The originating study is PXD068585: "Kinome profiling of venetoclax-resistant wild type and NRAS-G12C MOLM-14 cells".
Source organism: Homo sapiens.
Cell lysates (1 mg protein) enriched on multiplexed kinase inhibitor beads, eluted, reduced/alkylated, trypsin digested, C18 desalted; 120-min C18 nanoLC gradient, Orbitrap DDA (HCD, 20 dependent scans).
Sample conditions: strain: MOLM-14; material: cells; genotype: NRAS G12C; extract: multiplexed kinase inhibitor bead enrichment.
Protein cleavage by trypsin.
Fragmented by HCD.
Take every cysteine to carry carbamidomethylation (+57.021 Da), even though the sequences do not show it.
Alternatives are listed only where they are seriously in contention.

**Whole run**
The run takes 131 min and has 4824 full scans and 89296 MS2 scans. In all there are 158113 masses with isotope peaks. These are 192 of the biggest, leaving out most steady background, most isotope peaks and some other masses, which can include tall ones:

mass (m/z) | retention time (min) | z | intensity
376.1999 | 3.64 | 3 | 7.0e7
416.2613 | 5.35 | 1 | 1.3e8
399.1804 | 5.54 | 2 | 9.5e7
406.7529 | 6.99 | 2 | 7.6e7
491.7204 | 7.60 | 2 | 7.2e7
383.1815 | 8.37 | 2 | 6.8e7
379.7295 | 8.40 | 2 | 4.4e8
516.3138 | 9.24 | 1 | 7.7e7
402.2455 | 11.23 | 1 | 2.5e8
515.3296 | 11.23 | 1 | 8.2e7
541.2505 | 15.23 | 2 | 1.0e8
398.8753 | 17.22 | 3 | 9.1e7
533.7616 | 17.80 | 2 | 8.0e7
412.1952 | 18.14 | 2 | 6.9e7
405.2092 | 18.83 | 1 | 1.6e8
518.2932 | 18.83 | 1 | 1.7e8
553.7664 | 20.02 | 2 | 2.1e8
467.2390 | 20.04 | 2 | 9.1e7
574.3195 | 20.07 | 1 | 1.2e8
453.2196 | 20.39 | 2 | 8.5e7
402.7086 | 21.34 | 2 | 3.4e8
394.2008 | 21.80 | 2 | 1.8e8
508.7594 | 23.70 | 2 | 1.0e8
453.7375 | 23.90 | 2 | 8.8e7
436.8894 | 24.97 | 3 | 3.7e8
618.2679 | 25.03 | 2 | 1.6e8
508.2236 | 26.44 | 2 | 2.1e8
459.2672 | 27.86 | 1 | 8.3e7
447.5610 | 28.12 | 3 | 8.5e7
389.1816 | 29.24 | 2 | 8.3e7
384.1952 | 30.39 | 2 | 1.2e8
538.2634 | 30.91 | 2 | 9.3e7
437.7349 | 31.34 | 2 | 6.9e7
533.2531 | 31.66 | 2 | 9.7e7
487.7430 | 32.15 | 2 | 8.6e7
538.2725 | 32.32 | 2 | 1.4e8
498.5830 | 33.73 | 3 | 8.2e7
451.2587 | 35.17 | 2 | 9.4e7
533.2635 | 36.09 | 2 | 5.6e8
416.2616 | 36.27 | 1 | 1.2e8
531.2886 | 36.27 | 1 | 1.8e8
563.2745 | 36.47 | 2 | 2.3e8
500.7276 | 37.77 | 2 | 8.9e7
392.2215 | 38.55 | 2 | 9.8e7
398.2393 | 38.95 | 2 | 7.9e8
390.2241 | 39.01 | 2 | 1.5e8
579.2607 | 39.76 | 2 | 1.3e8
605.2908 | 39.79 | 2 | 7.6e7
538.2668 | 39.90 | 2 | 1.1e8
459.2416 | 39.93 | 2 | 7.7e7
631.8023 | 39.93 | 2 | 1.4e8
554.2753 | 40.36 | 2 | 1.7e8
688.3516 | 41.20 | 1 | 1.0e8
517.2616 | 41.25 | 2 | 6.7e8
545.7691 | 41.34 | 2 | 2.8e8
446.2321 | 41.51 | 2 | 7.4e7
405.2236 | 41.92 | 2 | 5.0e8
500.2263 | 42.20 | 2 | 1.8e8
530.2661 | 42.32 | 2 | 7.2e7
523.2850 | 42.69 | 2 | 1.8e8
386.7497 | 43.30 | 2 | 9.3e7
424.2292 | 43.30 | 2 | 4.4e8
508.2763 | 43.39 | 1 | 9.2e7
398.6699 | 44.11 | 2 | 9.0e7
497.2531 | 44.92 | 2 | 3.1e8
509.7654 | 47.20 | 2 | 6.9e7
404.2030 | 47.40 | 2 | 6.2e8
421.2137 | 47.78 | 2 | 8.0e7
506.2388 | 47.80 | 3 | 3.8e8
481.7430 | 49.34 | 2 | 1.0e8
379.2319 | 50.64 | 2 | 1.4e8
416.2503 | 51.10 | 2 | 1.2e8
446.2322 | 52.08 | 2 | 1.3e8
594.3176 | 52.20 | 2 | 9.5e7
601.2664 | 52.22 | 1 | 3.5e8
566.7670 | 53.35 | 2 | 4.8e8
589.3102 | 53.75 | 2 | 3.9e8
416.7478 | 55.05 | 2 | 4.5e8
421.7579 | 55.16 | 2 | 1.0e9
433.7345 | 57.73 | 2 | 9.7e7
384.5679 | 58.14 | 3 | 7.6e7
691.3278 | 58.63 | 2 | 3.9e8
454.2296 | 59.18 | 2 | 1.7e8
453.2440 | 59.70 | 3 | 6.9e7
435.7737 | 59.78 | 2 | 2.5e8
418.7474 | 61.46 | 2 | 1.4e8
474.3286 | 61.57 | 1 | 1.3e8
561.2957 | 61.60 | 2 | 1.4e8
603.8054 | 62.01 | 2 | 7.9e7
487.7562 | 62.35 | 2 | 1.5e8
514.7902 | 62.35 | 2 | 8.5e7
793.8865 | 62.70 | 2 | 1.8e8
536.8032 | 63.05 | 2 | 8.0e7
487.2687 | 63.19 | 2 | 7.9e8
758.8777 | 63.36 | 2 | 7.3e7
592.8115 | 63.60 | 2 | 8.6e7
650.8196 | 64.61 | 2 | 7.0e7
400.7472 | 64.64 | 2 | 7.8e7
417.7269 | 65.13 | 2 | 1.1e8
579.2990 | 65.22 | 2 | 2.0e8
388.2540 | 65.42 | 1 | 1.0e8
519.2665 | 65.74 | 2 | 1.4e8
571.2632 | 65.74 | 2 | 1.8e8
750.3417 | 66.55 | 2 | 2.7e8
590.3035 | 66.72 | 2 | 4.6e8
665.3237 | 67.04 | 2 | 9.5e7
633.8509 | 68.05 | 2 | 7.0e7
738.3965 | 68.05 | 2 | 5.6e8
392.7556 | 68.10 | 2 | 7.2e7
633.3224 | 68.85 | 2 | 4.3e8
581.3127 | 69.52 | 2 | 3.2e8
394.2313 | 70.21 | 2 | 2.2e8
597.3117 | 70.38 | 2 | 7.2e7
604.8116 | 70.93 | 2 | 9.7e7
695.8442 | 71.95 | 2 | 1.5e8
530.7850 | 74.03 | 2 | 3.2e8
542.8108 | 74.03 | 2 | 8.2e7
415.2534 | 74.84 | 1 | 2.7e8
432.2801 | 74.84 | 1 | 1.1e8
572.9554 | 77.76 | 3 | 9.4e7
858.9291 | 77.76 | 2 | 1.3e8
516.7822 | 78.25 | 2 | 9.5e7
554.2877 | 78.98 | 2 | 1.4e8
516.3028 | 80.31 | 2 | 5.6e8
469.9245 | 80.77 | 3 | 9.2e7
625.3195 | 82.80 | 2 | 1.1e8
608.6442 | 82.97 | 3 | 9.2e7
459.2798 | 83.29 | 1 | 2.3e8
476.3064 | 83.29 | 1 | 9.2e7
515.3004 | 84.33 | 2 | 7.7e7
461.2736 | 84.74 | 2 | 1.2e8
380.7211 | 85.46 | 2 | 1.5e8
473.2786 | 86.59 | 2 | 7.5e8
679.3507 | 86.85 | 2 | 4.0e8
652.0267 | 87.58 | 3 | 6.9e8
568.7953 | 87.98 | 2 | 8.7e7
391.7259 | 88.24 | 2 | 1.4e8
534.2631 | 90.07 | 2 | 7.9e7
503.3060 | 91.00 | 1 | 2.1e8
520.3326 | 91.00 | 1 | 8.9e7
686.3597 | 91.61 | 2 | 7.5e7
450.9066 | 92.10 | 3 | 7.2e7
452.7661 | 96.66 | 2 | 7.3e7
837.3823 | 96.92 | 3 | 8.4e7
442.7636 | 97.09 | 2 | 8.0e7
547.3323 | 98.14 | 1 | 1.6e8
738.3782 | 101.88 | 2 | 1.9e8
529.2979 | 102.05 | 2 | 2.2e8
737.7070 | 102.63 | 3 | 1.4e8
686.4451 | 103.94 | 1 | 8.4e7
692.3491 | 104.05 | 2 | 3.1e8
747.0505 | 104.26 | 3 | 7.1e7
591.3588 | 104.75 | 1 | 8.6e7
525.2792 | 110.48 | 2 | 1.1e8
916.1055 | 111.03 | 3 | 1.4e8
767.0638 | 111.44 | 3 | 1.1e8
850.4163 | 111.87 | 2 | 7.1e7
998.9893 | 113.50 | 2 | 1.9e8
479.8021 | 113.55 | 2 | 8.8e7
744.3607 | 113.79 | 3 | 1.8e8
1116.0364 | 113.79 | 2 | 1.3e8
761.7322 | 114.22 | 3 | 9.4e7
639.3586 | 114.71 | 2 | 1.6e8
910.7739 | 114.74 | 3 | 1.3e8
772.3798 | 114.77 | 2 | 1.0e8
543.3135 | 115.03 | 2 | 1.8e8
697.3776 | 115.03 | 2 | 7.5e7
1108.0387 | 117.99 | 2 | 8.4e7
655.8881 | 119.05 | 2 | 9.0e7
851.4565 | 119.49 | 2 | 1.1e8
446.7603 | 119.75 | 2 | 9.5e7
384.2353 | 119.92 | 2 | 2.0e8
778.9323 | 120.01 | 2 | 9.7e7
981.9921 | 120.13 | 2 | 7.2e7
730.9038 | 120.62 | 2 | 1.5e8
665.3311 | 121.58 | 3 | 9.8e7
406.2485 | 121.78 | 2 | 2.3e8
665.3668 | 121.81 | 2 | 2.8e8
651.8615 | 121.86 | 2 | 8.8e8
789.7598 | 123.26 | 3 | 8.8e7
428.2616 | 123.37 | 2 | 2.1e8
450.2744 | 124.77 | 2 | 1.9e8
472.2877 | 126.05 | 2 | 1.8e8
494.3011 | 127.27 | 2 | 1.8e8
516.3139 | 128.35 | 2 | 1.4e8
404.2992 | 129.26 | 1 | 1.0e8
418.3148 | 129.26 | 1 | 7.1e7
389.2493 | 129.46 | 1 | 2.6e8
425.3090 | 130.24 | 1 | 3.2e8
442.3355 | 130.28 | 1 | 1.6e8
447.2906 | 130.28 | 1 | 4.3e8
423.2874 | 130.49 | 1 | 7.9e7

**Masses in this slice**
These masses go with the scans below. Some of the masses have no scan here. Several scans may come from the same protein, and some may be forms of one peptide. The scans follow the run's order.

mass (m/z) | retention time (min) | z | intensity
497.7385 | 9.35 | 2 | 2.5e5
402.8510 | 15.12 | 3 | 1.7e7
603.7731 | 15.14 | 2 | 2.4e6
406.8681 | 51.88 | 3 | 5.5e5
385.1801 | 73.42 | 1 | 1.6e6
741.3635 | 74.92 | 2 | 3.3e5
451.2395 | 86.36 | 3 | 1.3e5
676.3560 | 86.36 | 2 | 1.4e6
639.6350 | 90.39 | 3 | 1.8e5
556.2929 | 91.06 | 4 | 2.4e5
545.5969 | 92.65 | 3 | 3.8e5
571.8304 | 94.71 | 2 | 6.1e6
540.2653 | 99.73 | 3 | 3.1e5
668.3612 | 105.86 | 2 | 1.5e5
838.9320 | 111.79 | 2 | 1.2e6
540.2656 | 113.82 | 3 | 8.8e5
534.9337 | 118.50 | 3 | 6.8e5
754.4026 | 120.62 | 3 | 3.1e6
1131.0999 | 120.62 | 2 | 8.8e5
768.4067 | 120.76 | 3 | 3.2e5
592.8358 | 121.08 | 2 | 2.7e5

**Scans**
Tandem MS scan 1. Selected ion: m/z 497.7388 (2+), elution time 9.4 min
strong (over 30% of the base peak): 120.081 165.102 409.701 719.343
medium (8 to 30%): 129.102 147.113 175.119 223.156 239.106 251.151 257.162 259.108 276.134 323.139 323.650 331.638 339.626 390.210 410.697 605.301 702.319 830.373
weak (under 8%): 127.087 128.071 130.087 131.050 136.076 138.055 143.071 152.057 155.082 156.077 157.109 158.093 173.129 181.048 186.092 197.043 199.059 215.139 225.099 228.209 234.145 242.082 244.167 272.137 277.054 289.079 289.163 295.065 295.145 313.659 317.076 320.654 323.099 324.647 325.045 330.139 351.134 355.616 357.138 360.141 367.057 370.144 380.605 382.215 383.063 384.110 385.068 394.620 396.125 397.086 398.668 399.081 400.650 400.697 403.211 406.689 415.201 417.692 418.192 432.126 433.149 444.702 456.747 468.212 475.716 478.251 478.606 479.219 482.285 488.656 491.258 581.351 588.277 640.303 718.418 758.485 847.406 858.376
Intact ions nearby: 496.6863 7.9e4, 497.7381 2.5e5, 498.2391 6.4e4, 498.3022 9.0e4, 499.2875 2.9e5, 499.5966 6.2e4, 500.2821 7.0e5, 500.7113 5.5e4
Shortlist:
* FQNNTTNR | 99%
Protein: Serine/threonine-protein kinase D2 (PRKD2, Q9BZL6)
Annotated peaks: 120.081 F immonium | 719.343 y6 | 175.119 y1 | 830.373 y7-NH3 | 276.134 b2 | 605.301 y5 | 702.319 y6-NH3 | 390.210 y3 | 259.108 b2-NH3 | 491.258 y4 | 847.406 y7 | 289.163 y2 | 415.201 y7-H2O++ | 272.137 y2-NH3 | 157.109 y1-H2O | 158.093 y1-NH3 | 588.277 y5-NH3 | 330.139 int(NNT)

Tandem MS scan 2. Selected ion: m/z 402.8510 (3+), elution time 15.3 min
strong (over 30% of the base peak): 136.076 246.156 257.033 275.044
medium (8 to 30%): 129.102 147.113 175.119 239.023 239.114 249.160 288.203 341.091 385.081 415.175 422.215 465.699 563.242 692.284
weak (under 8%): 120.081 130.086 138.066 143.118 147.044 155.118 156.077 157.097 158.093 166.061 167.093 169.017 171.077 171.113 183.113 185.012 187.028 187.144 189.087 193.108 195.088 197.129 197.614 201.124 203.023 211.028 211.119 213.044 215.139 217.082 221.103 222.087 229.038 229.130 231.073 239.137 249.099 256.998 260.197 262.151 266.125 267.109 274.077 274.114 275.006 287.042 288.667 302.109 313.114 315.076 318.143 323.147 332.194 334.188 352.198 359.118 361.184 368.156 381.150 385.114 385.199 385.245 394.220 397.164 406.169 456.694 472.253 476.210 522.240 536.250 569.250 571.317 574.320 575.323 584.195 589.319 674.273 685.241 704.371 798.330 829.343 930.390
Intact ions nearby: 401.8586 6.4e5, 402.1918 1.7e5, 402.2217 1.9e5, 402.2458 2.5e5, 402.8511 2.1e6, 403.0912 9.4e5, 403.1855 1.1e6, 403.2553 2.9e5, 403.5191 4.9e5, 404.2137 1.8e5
Shortlist:
* YITHESDDAR | 99%
Protein: Serine/threonine-protein kinase D2 (PRKD2, Q9BZL6) (or a close relative)
Annotated peaks: 136.076 Y immonium | 246.156 y2 | 692.284 y6 | 415.175 y7++ | 239.114 int(TH) | 175.119 y1 | 249.160 a2 | 563.242 y5 | 465.699 y8++ | 829.343 y7 | 361.184 y3 | 267.109 int(HE) | 158.093 y1-NH3 | 189.087 int(ES-CO) | 674.273 y6-H2O | 368.156 int(THE) | 187.144 int(IT-CO) | 211.119 int(TH-CO) | 221.103 int(TH-H2O) | 249.099 int(HE-H2O) | 522.240 y9++ | 476.210 y4 | 352.198 int(ITH) | 456.694 y8-H2O++ | 217.082 int(ES) | 406.169 y7-H2O++ | 215.139 int(IT) | 229.130 y2-NH3 | 334.188 int(ITH-H2O) | 930.390 y8 | 197.129 int(IT-H2O)

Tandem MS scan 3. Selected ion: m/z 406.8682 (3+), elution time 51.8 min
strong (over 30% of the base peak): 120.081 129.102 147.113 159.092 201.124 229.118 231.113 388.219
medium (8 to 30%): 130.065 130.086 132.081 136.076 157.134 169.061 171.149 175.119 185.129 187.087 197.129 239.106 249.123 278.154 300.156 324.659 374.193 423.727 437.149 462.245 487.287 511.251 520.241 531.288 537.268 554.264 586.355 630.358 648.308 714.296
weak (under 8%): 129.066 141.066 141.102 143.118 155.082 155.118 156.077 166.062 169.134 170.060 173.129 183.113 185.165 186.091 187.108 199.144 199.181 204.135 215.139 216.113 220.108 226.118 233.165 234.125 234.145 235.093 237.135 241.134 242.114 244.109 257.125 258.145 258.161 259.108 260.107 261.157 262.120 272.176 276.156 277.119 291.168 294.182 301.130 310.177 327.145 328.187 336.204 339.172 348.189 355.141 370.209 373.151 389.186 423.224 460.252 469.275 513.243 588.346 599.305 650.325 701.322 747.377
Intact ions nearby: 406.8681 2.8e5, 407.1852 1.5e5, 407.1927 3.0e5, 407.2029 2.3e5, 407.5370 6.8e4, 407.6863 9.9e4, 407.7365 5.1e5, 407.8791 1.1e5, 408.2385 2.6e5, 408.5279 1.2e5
Shortlist:
* EGWVVHYSNK | 99%
Protein: Serine/threonine-protein kinase D2 (PRKD2, Q9BZL6)
Annotated peaks: 159.092 W immonium | 129.102 y1-H2O | 147.113 y1 | 324.659 y5++ | 136.076 Y immonium | 130.086 y1-NH3 | 511.251 y4 | 648.308 y5 | 423.727 y7++ | 374.193 y6++ | 169.061 b2-H2O | 348.189 y3 | 747.377 y6 | 373.151 b3 | 336.204 int(VVH) | 355.141 b3-H2O | 261.157 y2

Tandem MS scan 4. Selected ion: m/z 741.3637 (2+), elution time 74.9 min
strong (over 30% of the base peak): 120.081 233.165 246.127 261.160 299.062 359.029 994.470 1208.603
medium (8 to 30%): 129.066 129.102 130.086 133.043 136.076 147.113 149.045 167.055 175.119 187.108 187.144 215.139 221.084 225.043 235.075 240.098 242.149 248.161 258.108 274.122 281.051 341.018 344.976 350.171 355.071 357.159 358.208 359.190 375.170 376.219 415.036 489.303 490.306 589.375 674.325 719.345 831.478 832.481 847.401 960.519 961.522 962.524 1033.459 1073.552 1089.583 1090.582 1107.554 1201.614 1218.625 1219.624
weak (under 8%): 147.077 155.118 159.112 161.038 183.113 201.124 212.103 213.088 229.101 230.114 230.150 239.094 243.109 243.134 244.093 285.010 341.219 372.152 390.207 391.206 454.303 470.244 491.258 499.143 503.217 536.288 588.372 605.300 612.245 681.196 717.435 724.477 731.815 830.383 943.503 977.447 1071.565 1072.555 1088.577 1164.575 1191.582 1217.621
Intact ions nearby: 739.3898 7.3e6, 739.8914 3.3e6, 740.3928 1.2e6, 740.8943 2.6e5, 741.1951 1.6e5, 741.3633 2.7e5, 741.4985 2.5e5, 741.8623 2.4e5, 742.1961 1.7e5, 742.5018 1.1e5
Compared with scan 1, this peptide measures about 487.25 Da heavier. The peaks in common include that scan's y1, y3, y4, y5, y6 and y7.
Shortlist:
* CITLFQNNTTNR | 99%
Protein: Serine/threonine-protein kinase D2 (PRKD2, Q9BZL6)
Annotated peaks: 120.081 F immonium | 246.127 a2 | 1208.603 y10 | 994.470 y8 | 847.401 y7 | 357.159 b3-H2O | 375.170 b3 | 1107.554 y9 | 274.122 b2 | 175.119 y1 | 719.345 y6 | 133.043 a1 | 390.207 y3 | 470.244 b4-H2O | 977.447 y8-NH3 | 1191.582 y10-NH3 | 491.258 y4 | 605.300 y5 | 830.383 y7-NH3

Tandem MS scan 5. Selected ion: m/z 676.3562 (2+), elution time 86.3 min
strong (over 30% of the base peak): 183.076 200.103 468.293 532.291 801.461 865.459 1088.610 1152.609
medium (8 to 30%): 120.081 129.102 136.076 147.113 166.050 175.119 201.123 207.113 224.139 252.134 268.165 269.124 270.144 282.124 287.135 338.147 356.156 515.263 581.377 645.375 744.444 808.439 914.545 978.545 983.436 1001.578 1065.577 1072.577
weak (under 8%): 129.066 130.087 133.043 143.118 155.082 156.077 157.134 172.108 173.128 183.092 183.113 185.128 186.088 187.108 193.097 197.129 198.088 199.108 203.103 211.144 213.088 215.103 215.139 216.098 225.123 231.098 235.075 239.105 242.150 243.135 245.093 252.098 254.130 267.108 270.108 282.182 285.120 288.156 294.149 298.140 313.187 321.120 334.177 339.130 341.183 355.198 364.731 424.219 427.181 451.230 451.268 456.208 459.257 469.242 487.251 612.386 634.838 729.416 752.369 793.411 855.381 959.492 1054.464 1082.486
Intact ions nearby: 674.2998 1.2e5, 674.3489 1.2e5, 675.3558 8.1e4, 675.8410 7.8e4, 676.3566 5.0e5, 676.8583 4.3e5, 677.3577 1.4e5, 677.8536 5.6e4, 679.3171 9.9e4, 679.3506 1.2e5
Shortlist:
* AQSSLGYIPLM(ox)R | 99%
Protein: Serine/threonine-protein kinase D2 (PRKD2, Q9BZL6)
Annotated peaks: 801.461 y7-CH4SO | 200.103 b2 | 1088.610 y10-CH4SO | 532.291 y4 | 865.459 y7 | 468.293 y4-CH4SO | 183.076 b2-NH3 | 1152.609 y10 | 136.076 Y immonium | 175.119 y1 | 1001.578 y9-CH4SO | 914.545 y8-CH4SO | 645.375 y5 | 287.135 b3 | 744.444 y6-CH4SO | 808.439 y6 | 978.545 y8 | 581.377 y5-CH4SO | 1065.577 y9 | 270.144 int(SSL-H2O) | 356.156 b4-H2O | 515.263 y4-NH3 | 269.124 b3-H2O | 172.108 a2 | 270.108 b3-NH3 | 459.257 a5 | 334.177 int(LGY) | 469.242 b5-H2O | 288.156 int(SSL) | 487.251 b5

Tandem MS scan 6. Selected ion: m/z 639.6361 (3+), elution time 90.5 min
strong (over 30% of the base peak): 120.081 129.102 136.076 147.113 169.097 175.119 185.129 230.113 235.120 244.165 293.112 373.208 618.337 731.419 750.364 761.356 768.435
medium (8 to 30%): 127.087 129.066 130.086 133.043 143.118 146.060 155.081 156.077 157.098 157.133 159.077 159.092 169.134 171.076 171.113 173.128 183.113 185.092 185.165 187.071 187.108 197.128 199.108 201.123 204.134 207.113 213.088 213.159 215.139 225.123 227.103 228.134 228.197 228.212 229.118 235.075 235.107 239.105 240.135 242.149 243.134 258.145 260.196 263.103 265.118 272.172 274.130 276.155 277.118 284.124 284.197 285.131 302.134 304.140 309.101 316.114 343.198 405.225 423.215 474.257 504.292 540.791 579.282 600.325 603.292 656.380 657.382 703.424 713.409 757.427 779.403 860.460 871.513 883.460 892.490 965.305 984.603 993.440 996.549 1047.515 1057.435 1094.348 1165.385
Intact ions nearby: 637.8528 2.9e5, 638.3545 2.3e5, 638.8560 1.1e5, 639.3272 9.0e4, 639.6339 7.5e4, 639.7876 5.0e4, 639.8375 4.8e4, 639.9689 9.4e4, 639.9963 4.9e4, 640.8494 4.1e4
Shortlist:
* HPGIVNLECM(ox)FETPEK | 99%
Protein: Serine/threonine-protein kinase D2 (PRKD2, Q9BZL6)
Annotated peaks: 120.081 F immonium | 129.102 y1-H2O | 373.208 y3 | 147.113 y1 | 618.337 b6 | 235.120 b2 | 731.419 b7 | 750.364 y6 | 474.257 y4 | 130.086 y1-NH3 | 405.225 b4 | 993.440 y8-CH4SO | 860.460 b8 | 504.292 b5 | 133.043 C(cam) immonium | 1057.435 y8 | 187.108 y3++ | 600.325 b6-H2O | 713.409 b7-H2O | 258.145 y2-H2O | 276.155 y2 | 274.130 b3-H2O | 229.118 y4-NH3++ | 603.292 y5 | 703.424 a7

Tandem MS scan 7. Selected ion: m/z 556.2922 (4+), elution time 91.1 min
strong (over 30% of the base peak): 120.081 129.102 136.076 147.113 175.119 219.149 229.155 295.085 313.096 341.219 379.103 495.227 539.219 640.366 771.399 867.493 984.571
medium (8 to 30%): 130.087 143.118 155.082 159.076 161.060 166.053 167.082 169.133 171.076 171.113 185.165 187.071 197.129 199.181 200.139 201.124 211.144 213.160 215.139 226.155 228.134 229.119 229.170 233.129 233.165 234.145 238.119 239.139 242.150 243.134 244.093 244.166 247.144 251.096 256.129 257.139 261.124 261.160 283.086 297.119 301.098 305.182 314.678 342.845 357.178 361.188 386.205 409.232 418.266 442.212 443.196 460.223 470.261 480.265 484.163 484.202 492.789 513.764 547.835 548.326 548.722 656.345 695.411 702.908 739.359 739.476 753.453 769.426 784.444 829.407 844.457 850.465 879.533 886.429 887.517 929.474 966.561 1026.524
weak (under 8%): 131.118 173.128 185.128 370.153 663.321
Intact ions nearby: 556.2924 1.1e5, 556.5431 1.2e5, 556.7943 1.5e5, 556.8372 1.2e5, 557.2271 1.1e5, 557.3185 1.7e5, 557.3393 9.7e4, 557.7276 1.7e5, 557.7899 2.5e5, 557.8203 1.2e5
Shortlist:
* QALM(ox)PVILQDAPSAPGHAPHR | 90%
Protein: Serine/threonine-protein kinase D2 (PRKD2, Q9BZL6)
Annotated peaks: 771.399 y7 | 175.119 y1 | 513.764 y10++ | 1026.524 y10 | 386.205 y7++ | 409.232 y3 | 443.196 b4-NH3 | 460.223 b4 | 929.474 y9 | 656.345 b6 | 442.212 b4-H2O | 769.426 b7 | 480.265 y4 | 342.845 y10+++

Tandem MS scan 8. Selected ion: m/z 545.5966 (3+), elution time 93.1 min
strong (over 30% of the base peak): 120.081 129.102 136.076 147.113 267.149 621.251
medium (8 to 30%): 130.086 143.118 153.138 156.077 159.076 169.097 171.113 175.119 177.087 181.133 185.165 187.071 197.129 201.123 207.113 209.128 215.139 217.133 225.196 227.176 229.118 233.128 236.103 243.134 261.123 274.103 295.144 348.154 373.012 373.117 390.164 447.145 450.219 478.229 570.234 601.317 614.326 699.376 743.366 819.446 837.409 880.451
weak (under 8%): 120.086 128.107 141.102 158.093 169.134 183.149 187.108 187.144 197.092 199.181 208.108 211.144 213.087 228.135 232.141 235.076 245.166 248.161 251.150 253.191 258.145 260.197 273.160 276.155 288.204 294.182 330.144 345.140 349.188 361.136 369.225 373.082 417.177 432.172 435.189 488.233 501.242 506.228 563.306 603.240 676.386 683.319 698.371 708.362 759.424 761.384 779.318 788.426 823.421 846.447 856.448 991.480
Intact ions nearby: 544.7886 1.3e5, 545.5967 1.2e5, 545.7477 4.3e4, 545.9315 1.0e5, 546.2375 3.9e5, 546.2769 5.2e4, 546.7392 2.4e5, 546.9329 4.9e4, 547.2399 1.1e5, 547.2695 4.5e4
Shortlist:
* LHGDM(ox)LEM(ox)ILSSEK | 90%
Protein: Serine/threonine-protein kinase D2 (PRKD2, Q9BZL6) (or a close relative)
Annotated peaks: 129.102 y1-H2O | 147.113 y1 | 130.086 y1-NH3 | 450.219 y4 | 570.234 b5 | 563.306 y5 | 258.145 y2-H2O | 251.150 b2 | 683.319 b6 | 676.386 y6 | 276.155 y2 | 759.424 y7-CH4SO | 823.421 y7

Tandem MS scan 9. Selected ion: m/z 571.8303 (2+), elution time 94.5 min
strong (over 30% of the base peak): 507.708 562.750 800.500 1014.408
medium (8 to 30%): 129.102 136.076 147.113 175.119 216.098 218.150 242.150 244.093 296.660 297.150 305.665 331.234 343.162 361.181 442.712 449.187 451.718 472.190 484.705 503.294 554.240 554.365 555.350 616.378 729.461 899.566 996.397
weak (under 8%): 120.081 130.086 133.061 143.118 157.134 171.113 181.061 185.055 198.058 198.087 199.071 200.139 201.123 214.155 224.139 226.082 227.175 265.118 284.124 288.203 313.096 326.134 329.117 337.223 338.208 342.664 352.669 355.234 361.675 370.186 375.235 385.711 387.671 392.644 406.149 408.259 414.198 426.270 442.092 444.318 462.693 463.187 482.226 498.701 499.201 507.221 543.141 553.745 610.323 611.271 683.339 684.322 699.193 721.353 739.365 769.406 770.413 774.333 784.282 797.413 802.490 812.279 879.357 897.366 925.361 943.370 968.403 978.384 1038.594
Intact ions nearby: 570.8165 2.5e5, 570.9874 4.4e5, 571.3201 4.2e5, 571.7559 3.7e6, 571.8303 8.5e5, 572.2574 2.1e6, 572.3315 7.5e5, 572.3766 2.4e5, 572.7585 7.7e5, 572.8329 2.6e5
Shortlist:
* NEVAILQSLR | 99%
Protein: Serine/threonine-protein kinase D2 (PRKD2, Q9BZL6)
Annotated peaks: 800.500 y7 | 244.093 b2 | 899.566 y8 | 216.098 a2 | 616.378 y5 | 343.162 b3 | 729.461 y6 | 175.119 y1 | 503.294 y4 | 226.082 b2-H2O | 414.198 b4 | 375.235 y3 | 326.134 b3-NH3 | 288.203 y2

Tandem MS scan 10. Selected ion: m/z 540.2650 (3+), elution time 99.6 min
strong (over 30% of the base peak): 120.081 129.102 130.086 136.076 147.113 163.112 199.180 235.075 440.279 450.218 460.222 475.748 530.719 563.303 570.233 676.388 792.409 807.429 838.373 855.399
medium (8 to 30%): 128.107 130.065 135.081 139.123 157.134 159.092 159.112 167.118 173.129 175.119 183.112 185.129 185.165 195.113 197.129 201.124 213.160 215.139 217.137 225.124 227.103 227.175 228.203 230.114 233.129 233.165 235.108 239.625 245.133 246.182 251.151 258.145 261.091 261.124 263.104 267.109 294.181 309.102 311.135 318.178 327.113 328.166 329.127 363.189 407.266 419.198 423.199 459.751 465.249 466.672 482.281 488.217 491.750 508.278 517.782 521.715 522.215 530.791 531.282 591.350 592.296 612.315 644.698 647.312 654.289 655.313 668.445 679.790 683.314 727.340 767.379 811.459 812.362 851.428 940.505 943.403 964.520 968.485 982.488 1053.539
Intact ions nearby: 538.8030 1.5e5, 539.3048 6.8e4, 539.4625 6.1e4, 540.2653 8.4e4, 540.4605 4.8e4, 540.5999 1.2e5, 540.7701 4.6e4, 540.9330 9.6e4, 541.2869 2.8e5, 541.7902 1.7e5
Relative to scan 8, the neutral mass is about 15.99 Da lighter. Recurring here: that scan's b2, b5, b6, y1, y4, y5 and y6. Moved by the same mass: scan 8's y7 to 807.429.
Shortlist:
* LHGDM(ox)LEMILSSEK | 99%
Protein: Serine/threonine-protein kinase D2 (PRKD2, Q9BZL6) (or a close relative)
Annotated peaks: 147.113 y1 | 129.102 y1-H2O | 130.086 y1-NH3 | 460.222 y8-NH3++ | 450.218 y4 | 570.233 b5 | 563.303 y5 | 807.429 y7 | 676.388 y6 | 812.362 b7 | 683.314 b6 | 258.145 y2-H2O | 251.151 b2 | 423.199 b4 | 647.312 y11-H2O++ | 363.189 y3 | 943.403 b8

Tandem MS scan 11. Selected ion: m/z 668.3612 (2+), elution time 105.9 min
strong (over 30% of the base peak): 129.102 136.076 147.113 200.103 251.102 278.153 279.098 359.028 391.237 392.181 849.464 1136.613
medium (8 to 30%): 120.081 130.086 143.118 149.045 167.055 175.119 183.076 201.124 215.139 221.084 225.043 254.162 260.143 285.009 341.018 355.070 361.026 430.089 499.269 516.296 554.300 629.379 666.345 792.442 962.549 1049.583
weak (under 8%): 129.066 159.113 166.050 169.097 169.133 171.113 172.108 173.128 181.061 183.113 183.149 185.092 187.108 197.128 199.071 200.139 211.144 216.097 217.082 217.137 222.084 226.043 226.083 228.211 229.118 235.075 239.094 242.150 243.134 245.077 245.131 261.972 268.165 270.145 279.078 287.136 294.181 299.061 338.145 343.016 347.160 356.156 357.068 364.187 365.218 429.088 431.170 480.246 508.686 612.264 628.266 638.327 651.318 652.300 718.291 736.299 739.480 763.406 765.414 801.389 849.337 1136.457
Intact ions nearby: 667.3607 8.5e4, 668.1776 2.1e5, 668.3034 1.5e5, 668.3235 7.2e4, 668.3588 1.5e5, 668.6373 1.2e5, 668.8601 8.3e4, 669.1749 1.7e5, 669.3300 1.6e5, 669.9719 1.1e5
Relative to scan 5, this peptide measures about 15.99 Da lighter. Shared peaks include that scan's b2, b3 and y1. Moved by the same mass: that scan's y4 to 516.296, y5 to 629.379, y6 to 792.442, y7 to 849.464, y8 to 962.549.
Shortlist:
* AQSSLGYIPLMR | 99%
Protein: Serine/threonine-protein kinase D2 (PRKD2, Q9BZL6)
Annotated peaks: 849.464 y7 | 1136.613 y10 | 200.103 b2 | 136.076 Y immonium | 516.296 y4 | 183.076 b2-NH3 | 175.119 y1 | 962.549 y8 | 1049.583 y9 | 792.442 y6 | 629.379 y5 | 499.269 y4-NH3 | 287.136 b3 | 356.156 b4-H2O | 172.108 a2

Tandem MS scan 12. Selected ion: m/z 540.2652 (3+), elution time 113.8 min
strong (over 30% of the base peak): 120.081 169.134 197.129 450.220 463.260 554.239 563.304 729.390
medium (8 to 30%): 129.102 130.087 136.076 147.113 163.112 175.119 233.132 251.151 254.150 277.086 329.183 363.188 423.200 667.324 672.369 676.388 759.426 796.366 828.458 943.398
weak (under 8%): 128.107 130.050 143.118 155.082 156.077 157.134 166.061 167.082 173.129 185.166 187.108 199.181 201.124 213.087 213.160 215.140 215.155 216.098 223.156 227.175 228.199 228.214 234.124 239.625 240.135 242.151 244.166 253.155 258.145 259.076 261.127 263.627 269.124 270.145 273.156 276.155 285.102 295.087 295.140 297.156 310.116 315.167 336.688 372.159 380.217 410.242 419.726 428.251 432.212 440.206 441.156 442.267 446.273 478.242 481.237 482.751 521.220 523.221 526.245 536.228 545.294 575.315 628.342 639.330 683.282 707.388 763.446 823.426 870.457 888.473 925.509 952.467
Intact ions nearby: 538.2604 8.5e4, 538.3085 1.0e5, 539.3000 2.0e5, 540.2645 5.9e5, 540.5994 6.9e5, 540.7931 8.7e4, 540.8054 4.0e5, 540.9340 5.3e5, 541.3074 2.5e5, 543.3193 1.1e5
The same precursor as scan 10, but 14 min later. A modification may sit on another residue here, which would move the fragments between the two sites. Shared peaks include that scan's b2, b4, b8, y1, y3, y4, y5 and y6.
Shortlist:
* LHGDMLEM(ox)ILSSEK | 99%
Protein: Serine/threonine-protein kinase D2 (PRKD2, Q9BZL6) (or a close relative)
Annotated peaks: 450.220 y4 | 563.304 y5 | 554.239 b5 | 667.324 b6 | 129.102 y1-H2O | 676.388 y6 | 796.366 b7 | 147.113 y1 | 251.151 b2 | 363.188 y3 | 130.087 y1-NH3 | 423.200 b4 | 943.398 b8 | 759.426 y7-CH4SO | 639.330 a6 | 823.426 y7 | 258.145 y2-H2O | 276.155 y2 | 526.245 a5 | 888.473 y8-CH4SO | 545.294 y5-H2O | 223.156 a2 | 310.116 int(HGD) | 441.156 int(HGDM) | 952.467 y8 | 432.212 y4-H2O | 536.228 b5-H2O

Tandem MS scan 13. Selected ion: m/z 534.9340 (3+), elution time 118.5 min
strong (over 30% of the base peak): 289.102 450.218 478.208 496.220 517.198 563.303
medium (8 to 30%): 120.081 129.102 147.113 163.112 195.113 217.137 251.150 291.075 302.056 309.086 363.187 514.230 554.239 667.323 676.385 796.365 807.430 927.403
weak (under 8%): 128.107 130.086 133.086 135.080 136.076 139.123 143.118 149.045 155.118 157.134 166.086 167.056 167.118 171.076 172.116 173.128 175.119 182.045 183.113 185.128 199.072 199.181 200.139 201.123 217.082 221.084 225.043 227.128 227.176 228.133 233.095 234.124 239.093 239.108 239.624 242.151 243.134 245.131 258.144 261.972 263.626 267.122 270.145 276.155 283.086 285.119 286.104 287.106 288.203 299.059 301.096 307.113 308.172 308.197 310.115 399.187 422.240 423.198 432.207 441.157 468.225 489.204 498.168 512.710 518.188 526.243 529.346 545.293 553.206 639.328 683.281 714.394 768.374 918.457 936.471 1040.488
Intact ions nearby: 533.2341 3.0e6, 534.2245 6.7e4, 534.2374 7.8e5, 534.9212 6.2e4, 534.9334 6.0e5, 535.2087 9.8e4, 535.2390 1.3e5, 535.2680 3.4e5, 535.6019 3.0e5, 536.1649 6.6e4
Against scan 10, this peptide measures about 15.99 Da lighter. Shared peaks include that scan's b2, b4, y1, y3, y4, y5, y6 and y7. Moved by the same mass: that scan's b5 to 554.239, b6 to 667.323, b7 to 796.365, b8 to 927.403.
Shortlist:
* LHGDMLEMILSSEK | 99%
Protein: Serine/threonine-protein kinase D2 (PRKD2, Q9BZL6) (or a close relative)
Annotated peaks: 450.218 y4 | 563.303 y5 | 796.365 b7 | 554.239 b5 | 676.385 y6 | 667.323 b6 | 927.403 b8 | 807.430 y7 | 129.102 y1-H2O | 147.113 y1 | 363.187 y3 | 251.150 b2 | 423.198 b4 | 130.086 y1-NH3 | 489.204 int(DMLE) | 258.144 y2-H2O | 276.155 y2 | 526.243 a5 | 768.374 a7 | 432.207 y4-H2O | 936.471 y8 | 545.293 y5-H2O | 639.328 a6 | 308.172 b3 | 441.157 int(HGDM) | 1040.488 b9 | 310.115 int(HGD) | 918.457 y8-H2O

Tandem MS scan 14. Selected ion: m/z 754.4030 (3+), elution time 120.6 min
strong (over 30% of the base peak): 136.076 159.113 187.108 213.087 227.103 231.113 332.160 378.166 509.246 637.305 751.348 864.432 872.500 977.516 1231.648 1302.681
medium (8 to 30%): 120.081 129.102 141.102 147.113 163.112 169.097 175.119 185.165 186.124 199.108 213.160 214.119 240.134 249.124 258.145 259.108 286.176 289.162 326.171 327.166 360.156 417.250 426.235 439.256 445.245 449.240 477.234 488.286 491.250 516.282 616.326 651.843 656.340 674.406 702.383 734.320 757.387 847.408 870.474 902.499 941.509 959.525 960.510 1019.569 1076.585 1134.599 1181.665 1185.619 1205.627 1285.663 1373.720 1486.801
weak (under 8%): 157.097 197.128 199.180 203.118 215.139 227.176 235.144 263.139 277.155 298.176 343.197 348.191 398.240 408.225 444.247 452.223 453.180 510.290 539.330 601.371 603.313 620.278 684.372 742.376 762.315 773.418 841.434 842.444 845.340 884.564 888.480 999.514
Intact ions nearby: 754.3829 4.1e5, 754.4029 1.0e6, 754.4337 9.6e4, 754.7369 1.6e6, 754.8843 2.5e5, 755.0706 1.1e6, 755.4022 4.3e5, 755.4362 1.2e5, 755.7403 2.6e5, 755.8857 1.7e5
Shortlist:
* SVVGTPAYLAPEVLLNQGYNR | 99%
Protein: Serine/threonine-protein kinase D2 (PRKD2, Q9BZL6)
Annotated peaks: 751.348 y6 | 1302.681 y11 | 159.113 a2 | 864.432 y7 | 187.108 b2 | 136.076 Y immonium | 977.516 y8 | 227.103 int(PE) | 332.160 int(PAY) | 509.246 y4 | 637.305 y5 | 516.282 int(PAYLA) | 1373.720 y12 | 326.171 int(PEV) | 169.097 b2-H2O | 445.245 int(PAYL) | 175.119 y1 | 941.509 b10-H2O | 1076.585 y9 | 199.108 int(TP) | 1285.663 y11-NH3 | 327.166 int(GTPA) | 426.235 b5-H2O | 734.320 y6-NH3 | 286.176 b3 | 289.162 y2 | 651.843 y11++ | 213.160 int(VL) | 1486.801 y13 | 258.145 int(VGT) | 959.525 b10 | 757.387 b8-H2O | 439.256 int(PEVL) | 870.474 b9-H2O | 1205.627 y10 | 129.102 int(VG-CO) | 240.134 int(VGT-H2O) | 847.408 y7-NH3 | 1185.619 b12 | 185.165 int(VL-CO) | 444.247 b5 | 452.223 y3 | 343.197 b4 | 888.480 b9 | 620.278 y5-NH3 | 199.180 int(LL-CO) | 603.313 y10++ | 348.191 int(AYL) | 277.155 int(YL) | 157.097 int(VG) | 227.176 int(LL)

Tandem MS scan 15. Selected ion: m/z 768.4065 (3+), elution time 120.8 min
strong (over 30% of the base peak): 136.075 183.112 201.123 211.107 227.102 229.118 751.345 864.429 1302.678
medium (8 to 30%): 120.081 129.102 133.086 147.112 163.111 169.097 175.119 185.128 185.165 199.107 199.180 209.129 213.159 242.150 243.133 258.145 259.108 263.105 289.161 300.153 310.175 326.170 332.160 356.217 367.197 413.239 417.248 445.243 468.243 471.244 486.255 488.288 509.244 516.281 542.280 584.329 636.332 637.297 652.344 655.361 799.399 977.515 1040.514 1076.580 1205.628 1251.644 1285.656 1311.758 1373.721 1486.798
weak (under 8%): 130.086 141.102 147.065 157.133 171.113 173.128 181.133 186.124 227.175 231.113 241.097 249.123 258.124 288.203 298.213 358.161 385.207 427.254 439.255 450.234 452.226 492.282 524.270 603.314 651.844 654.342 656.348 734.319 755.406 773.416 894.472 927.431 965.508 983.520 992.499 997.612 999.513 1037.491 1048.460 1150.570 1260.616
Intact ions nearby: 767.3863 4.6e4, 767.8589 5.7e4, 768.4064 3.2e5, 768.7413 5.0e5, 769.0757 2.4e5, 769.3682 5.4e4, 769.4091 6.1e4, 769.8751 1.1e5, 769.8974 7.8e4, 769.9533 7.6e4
Relative to scan 14, this peptide measures about 42.01 Da heavier. Recurring here: that scan's y8, y9, y10, y10++, y11, y11++, y12 and y13. Shifted by that mass: that scan's b2 to 229.118, b4 to 385.207, b5 to 486.255.
Shortlist:
* (ac)-SVVGTPAYLAPEVLLNQGYNR | 85%
Protein: Serine/threonine-protein kinase D2 (PRKD2, Q9BZL6)
Annotated peaks: 1302.678 y11 | 211.107 b2-H2O | 751.345 y6 | 201.123 a2 | 864.429 y7 | 229.118 b2 | 136.075 Y immonium | 227.102 int(PE) | 977.515 y8 | 332.160 int(PAY) | 326.170 int(PEV) | 1373.721 y12 | 509.244 y4 | 175.119 y1 | 169.097 int(PA) | 445.243 int(PAYL) | 516.281 int(PAYLA) | 1076.580 y9 | 310.175 b3-H2O | 637.297 y5 | 367.197 b4-H2O | 468.243 b5-H2O | 185.128 int(LA) | 213.159 int(VL) | 486.255 b5 | 199.107 int(TP) | 1285.656 y11-NH3 | 199.180 int(LL-CO) | 652.344 y11++ isotope | 258.145 int(VGT) | 636.332 b7-H2O | 185.165 int(VL-CO) | 289.161 y2 | 1486.798 y13 | 1205.628 y10 | 799.399 b8-H2O | 385.207 b4 | 651.844 y11++ | 439.255 int(PEVL) | 983.520 b10-H2O | 141.102 int(PA-CO) | 734.319 y6-NH3 | 171.113 int(TP-CO) | 157.133 int(LA-CO) | 654.342 b7 | 452.226 y3 | 227.175 int(LL) | 603.314 y10++

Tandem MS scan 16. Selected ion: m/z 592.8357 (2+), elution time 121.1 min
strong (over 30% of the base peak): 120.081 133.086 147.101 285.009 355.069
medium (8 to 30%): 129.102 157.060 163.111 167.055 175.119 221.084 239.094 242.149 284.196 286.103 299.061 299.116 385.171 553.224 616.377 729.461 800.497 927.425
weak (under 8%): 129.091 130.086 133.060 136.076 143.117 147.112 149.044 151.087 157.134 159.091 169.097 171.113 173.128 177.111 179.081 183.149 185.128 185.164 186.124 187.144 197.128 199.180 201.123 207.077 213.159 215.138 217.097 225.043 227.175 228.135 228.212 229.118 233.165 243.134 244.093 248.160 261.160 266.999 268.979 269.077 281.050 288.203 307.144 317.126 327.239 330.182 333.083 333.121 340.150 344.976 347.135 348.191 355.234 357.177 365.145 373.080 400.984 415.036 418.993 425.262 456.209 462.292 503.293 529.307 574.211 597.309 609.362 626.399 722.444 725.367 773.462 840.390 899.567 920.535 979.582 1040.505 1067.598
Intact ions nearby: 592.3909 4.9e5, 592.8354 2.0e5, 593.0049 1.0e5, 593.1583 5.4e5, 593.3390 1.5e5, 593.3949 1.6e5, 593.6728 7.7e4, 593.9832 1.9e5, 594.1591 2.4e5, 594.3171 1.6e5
Compared with scan 9, this peptide measures about 42.01 Da heavier. Shared peaks include that scan's y1, y2, y4, y5, y6, y7 and y8. Shifted by that mass: scan 9's b2 to 286.103, b3 to 385.171, b4 to 456.209.
Shortlist:
* (ac)-NEVAILQSLR | 85%
Protein: Serine/threonine-protein kinase D2 (PRKD2, Q9BZL6)
Annotated peaks: 800.497 y7 | 286.103 b2 | 616.377 y5 | 175.119 y1 | 157.060 b1 | 385.171 b3 | 729.461 y6 | 269.077 b2-NH3 | 503.293 y4 | 456.209 b4 | 899.567 y8 | 288.203 y2 | 357.177 a3

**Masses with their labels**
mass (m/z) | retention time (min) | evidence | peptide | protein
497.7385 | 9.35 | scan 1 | FQNNTTNR | PRKD2
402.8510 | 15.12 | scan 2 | YITHESDDAR | PRKD2 (or a close relative)
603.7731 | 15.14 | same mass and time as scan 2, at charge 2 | YITHESDDAR | PRKD2 (or a close relative)
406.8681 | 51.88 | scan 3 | EGWVVHYSNK | PRKD2
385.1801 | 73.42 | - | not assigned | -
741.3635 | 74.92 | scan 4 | CITLFQNNTTNR | PRKD2
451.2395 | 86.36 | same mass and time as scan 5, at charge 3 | AQSSLGYIPLM(ox)R | PRKD2
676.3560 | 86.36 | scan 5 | AQSSLGYIPLM(ox)R | PRKD2
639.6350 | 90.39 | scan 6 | HPGIVNLECM(ox)FETPEK | PRKD2
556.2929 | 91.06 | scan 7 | QALM(ox)PVILQDAPSAPGHAPHR | PRKD2
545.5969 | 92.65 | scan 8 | LHGDM(ox)LEM(ox)ILSSEK | PRKD2 (or a close relative)
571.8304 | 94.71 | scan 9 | NEVAILQSLR | PRKD2
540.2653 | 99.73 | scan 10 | LHGDM(ox)LEMILSSEK | PRKD2 (or a close relative)
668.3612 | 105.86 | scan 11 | AQSSLGYIPLMR | PRKD2
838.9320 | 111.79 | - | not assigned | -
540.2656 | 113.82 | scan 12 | LHGDMLEM(ox)ILSSEK | PRKD2 (or a close relative)
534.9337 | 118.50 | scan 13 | LHGDMLEMILSSEK | PRKD2 (or a close relative)
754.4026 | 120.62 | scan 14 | SVVGTPAYLAPEVLLNQGYNR | PRKD2
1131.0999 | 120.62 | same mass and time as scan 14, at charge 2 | SVVGTPAYLAPEVLLNQGYNR | PRKD2
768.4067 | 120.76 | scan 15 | (ac)-SVVGTPAYLAPEVLLNQGYNR | PRKD2
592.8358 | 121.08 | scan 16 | (ac)-NEVAILQSLR | PRKD2

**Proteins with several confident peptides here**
- Scans 1, 2, 3, 4, 5, 6, 7, 8, 9, 10, 11, 12, 13, 14, 15 and 16: 10 peptides of Serine/threonine-protein kinase D2 (PRKD2, Q9BZL6). These scans cover residues 372-383, 401-410, 425-436, 506-526, 597-622, 630-643, 710-730 and 827-836 of its 878 residues. 2 of the peptides could also come from a close relative.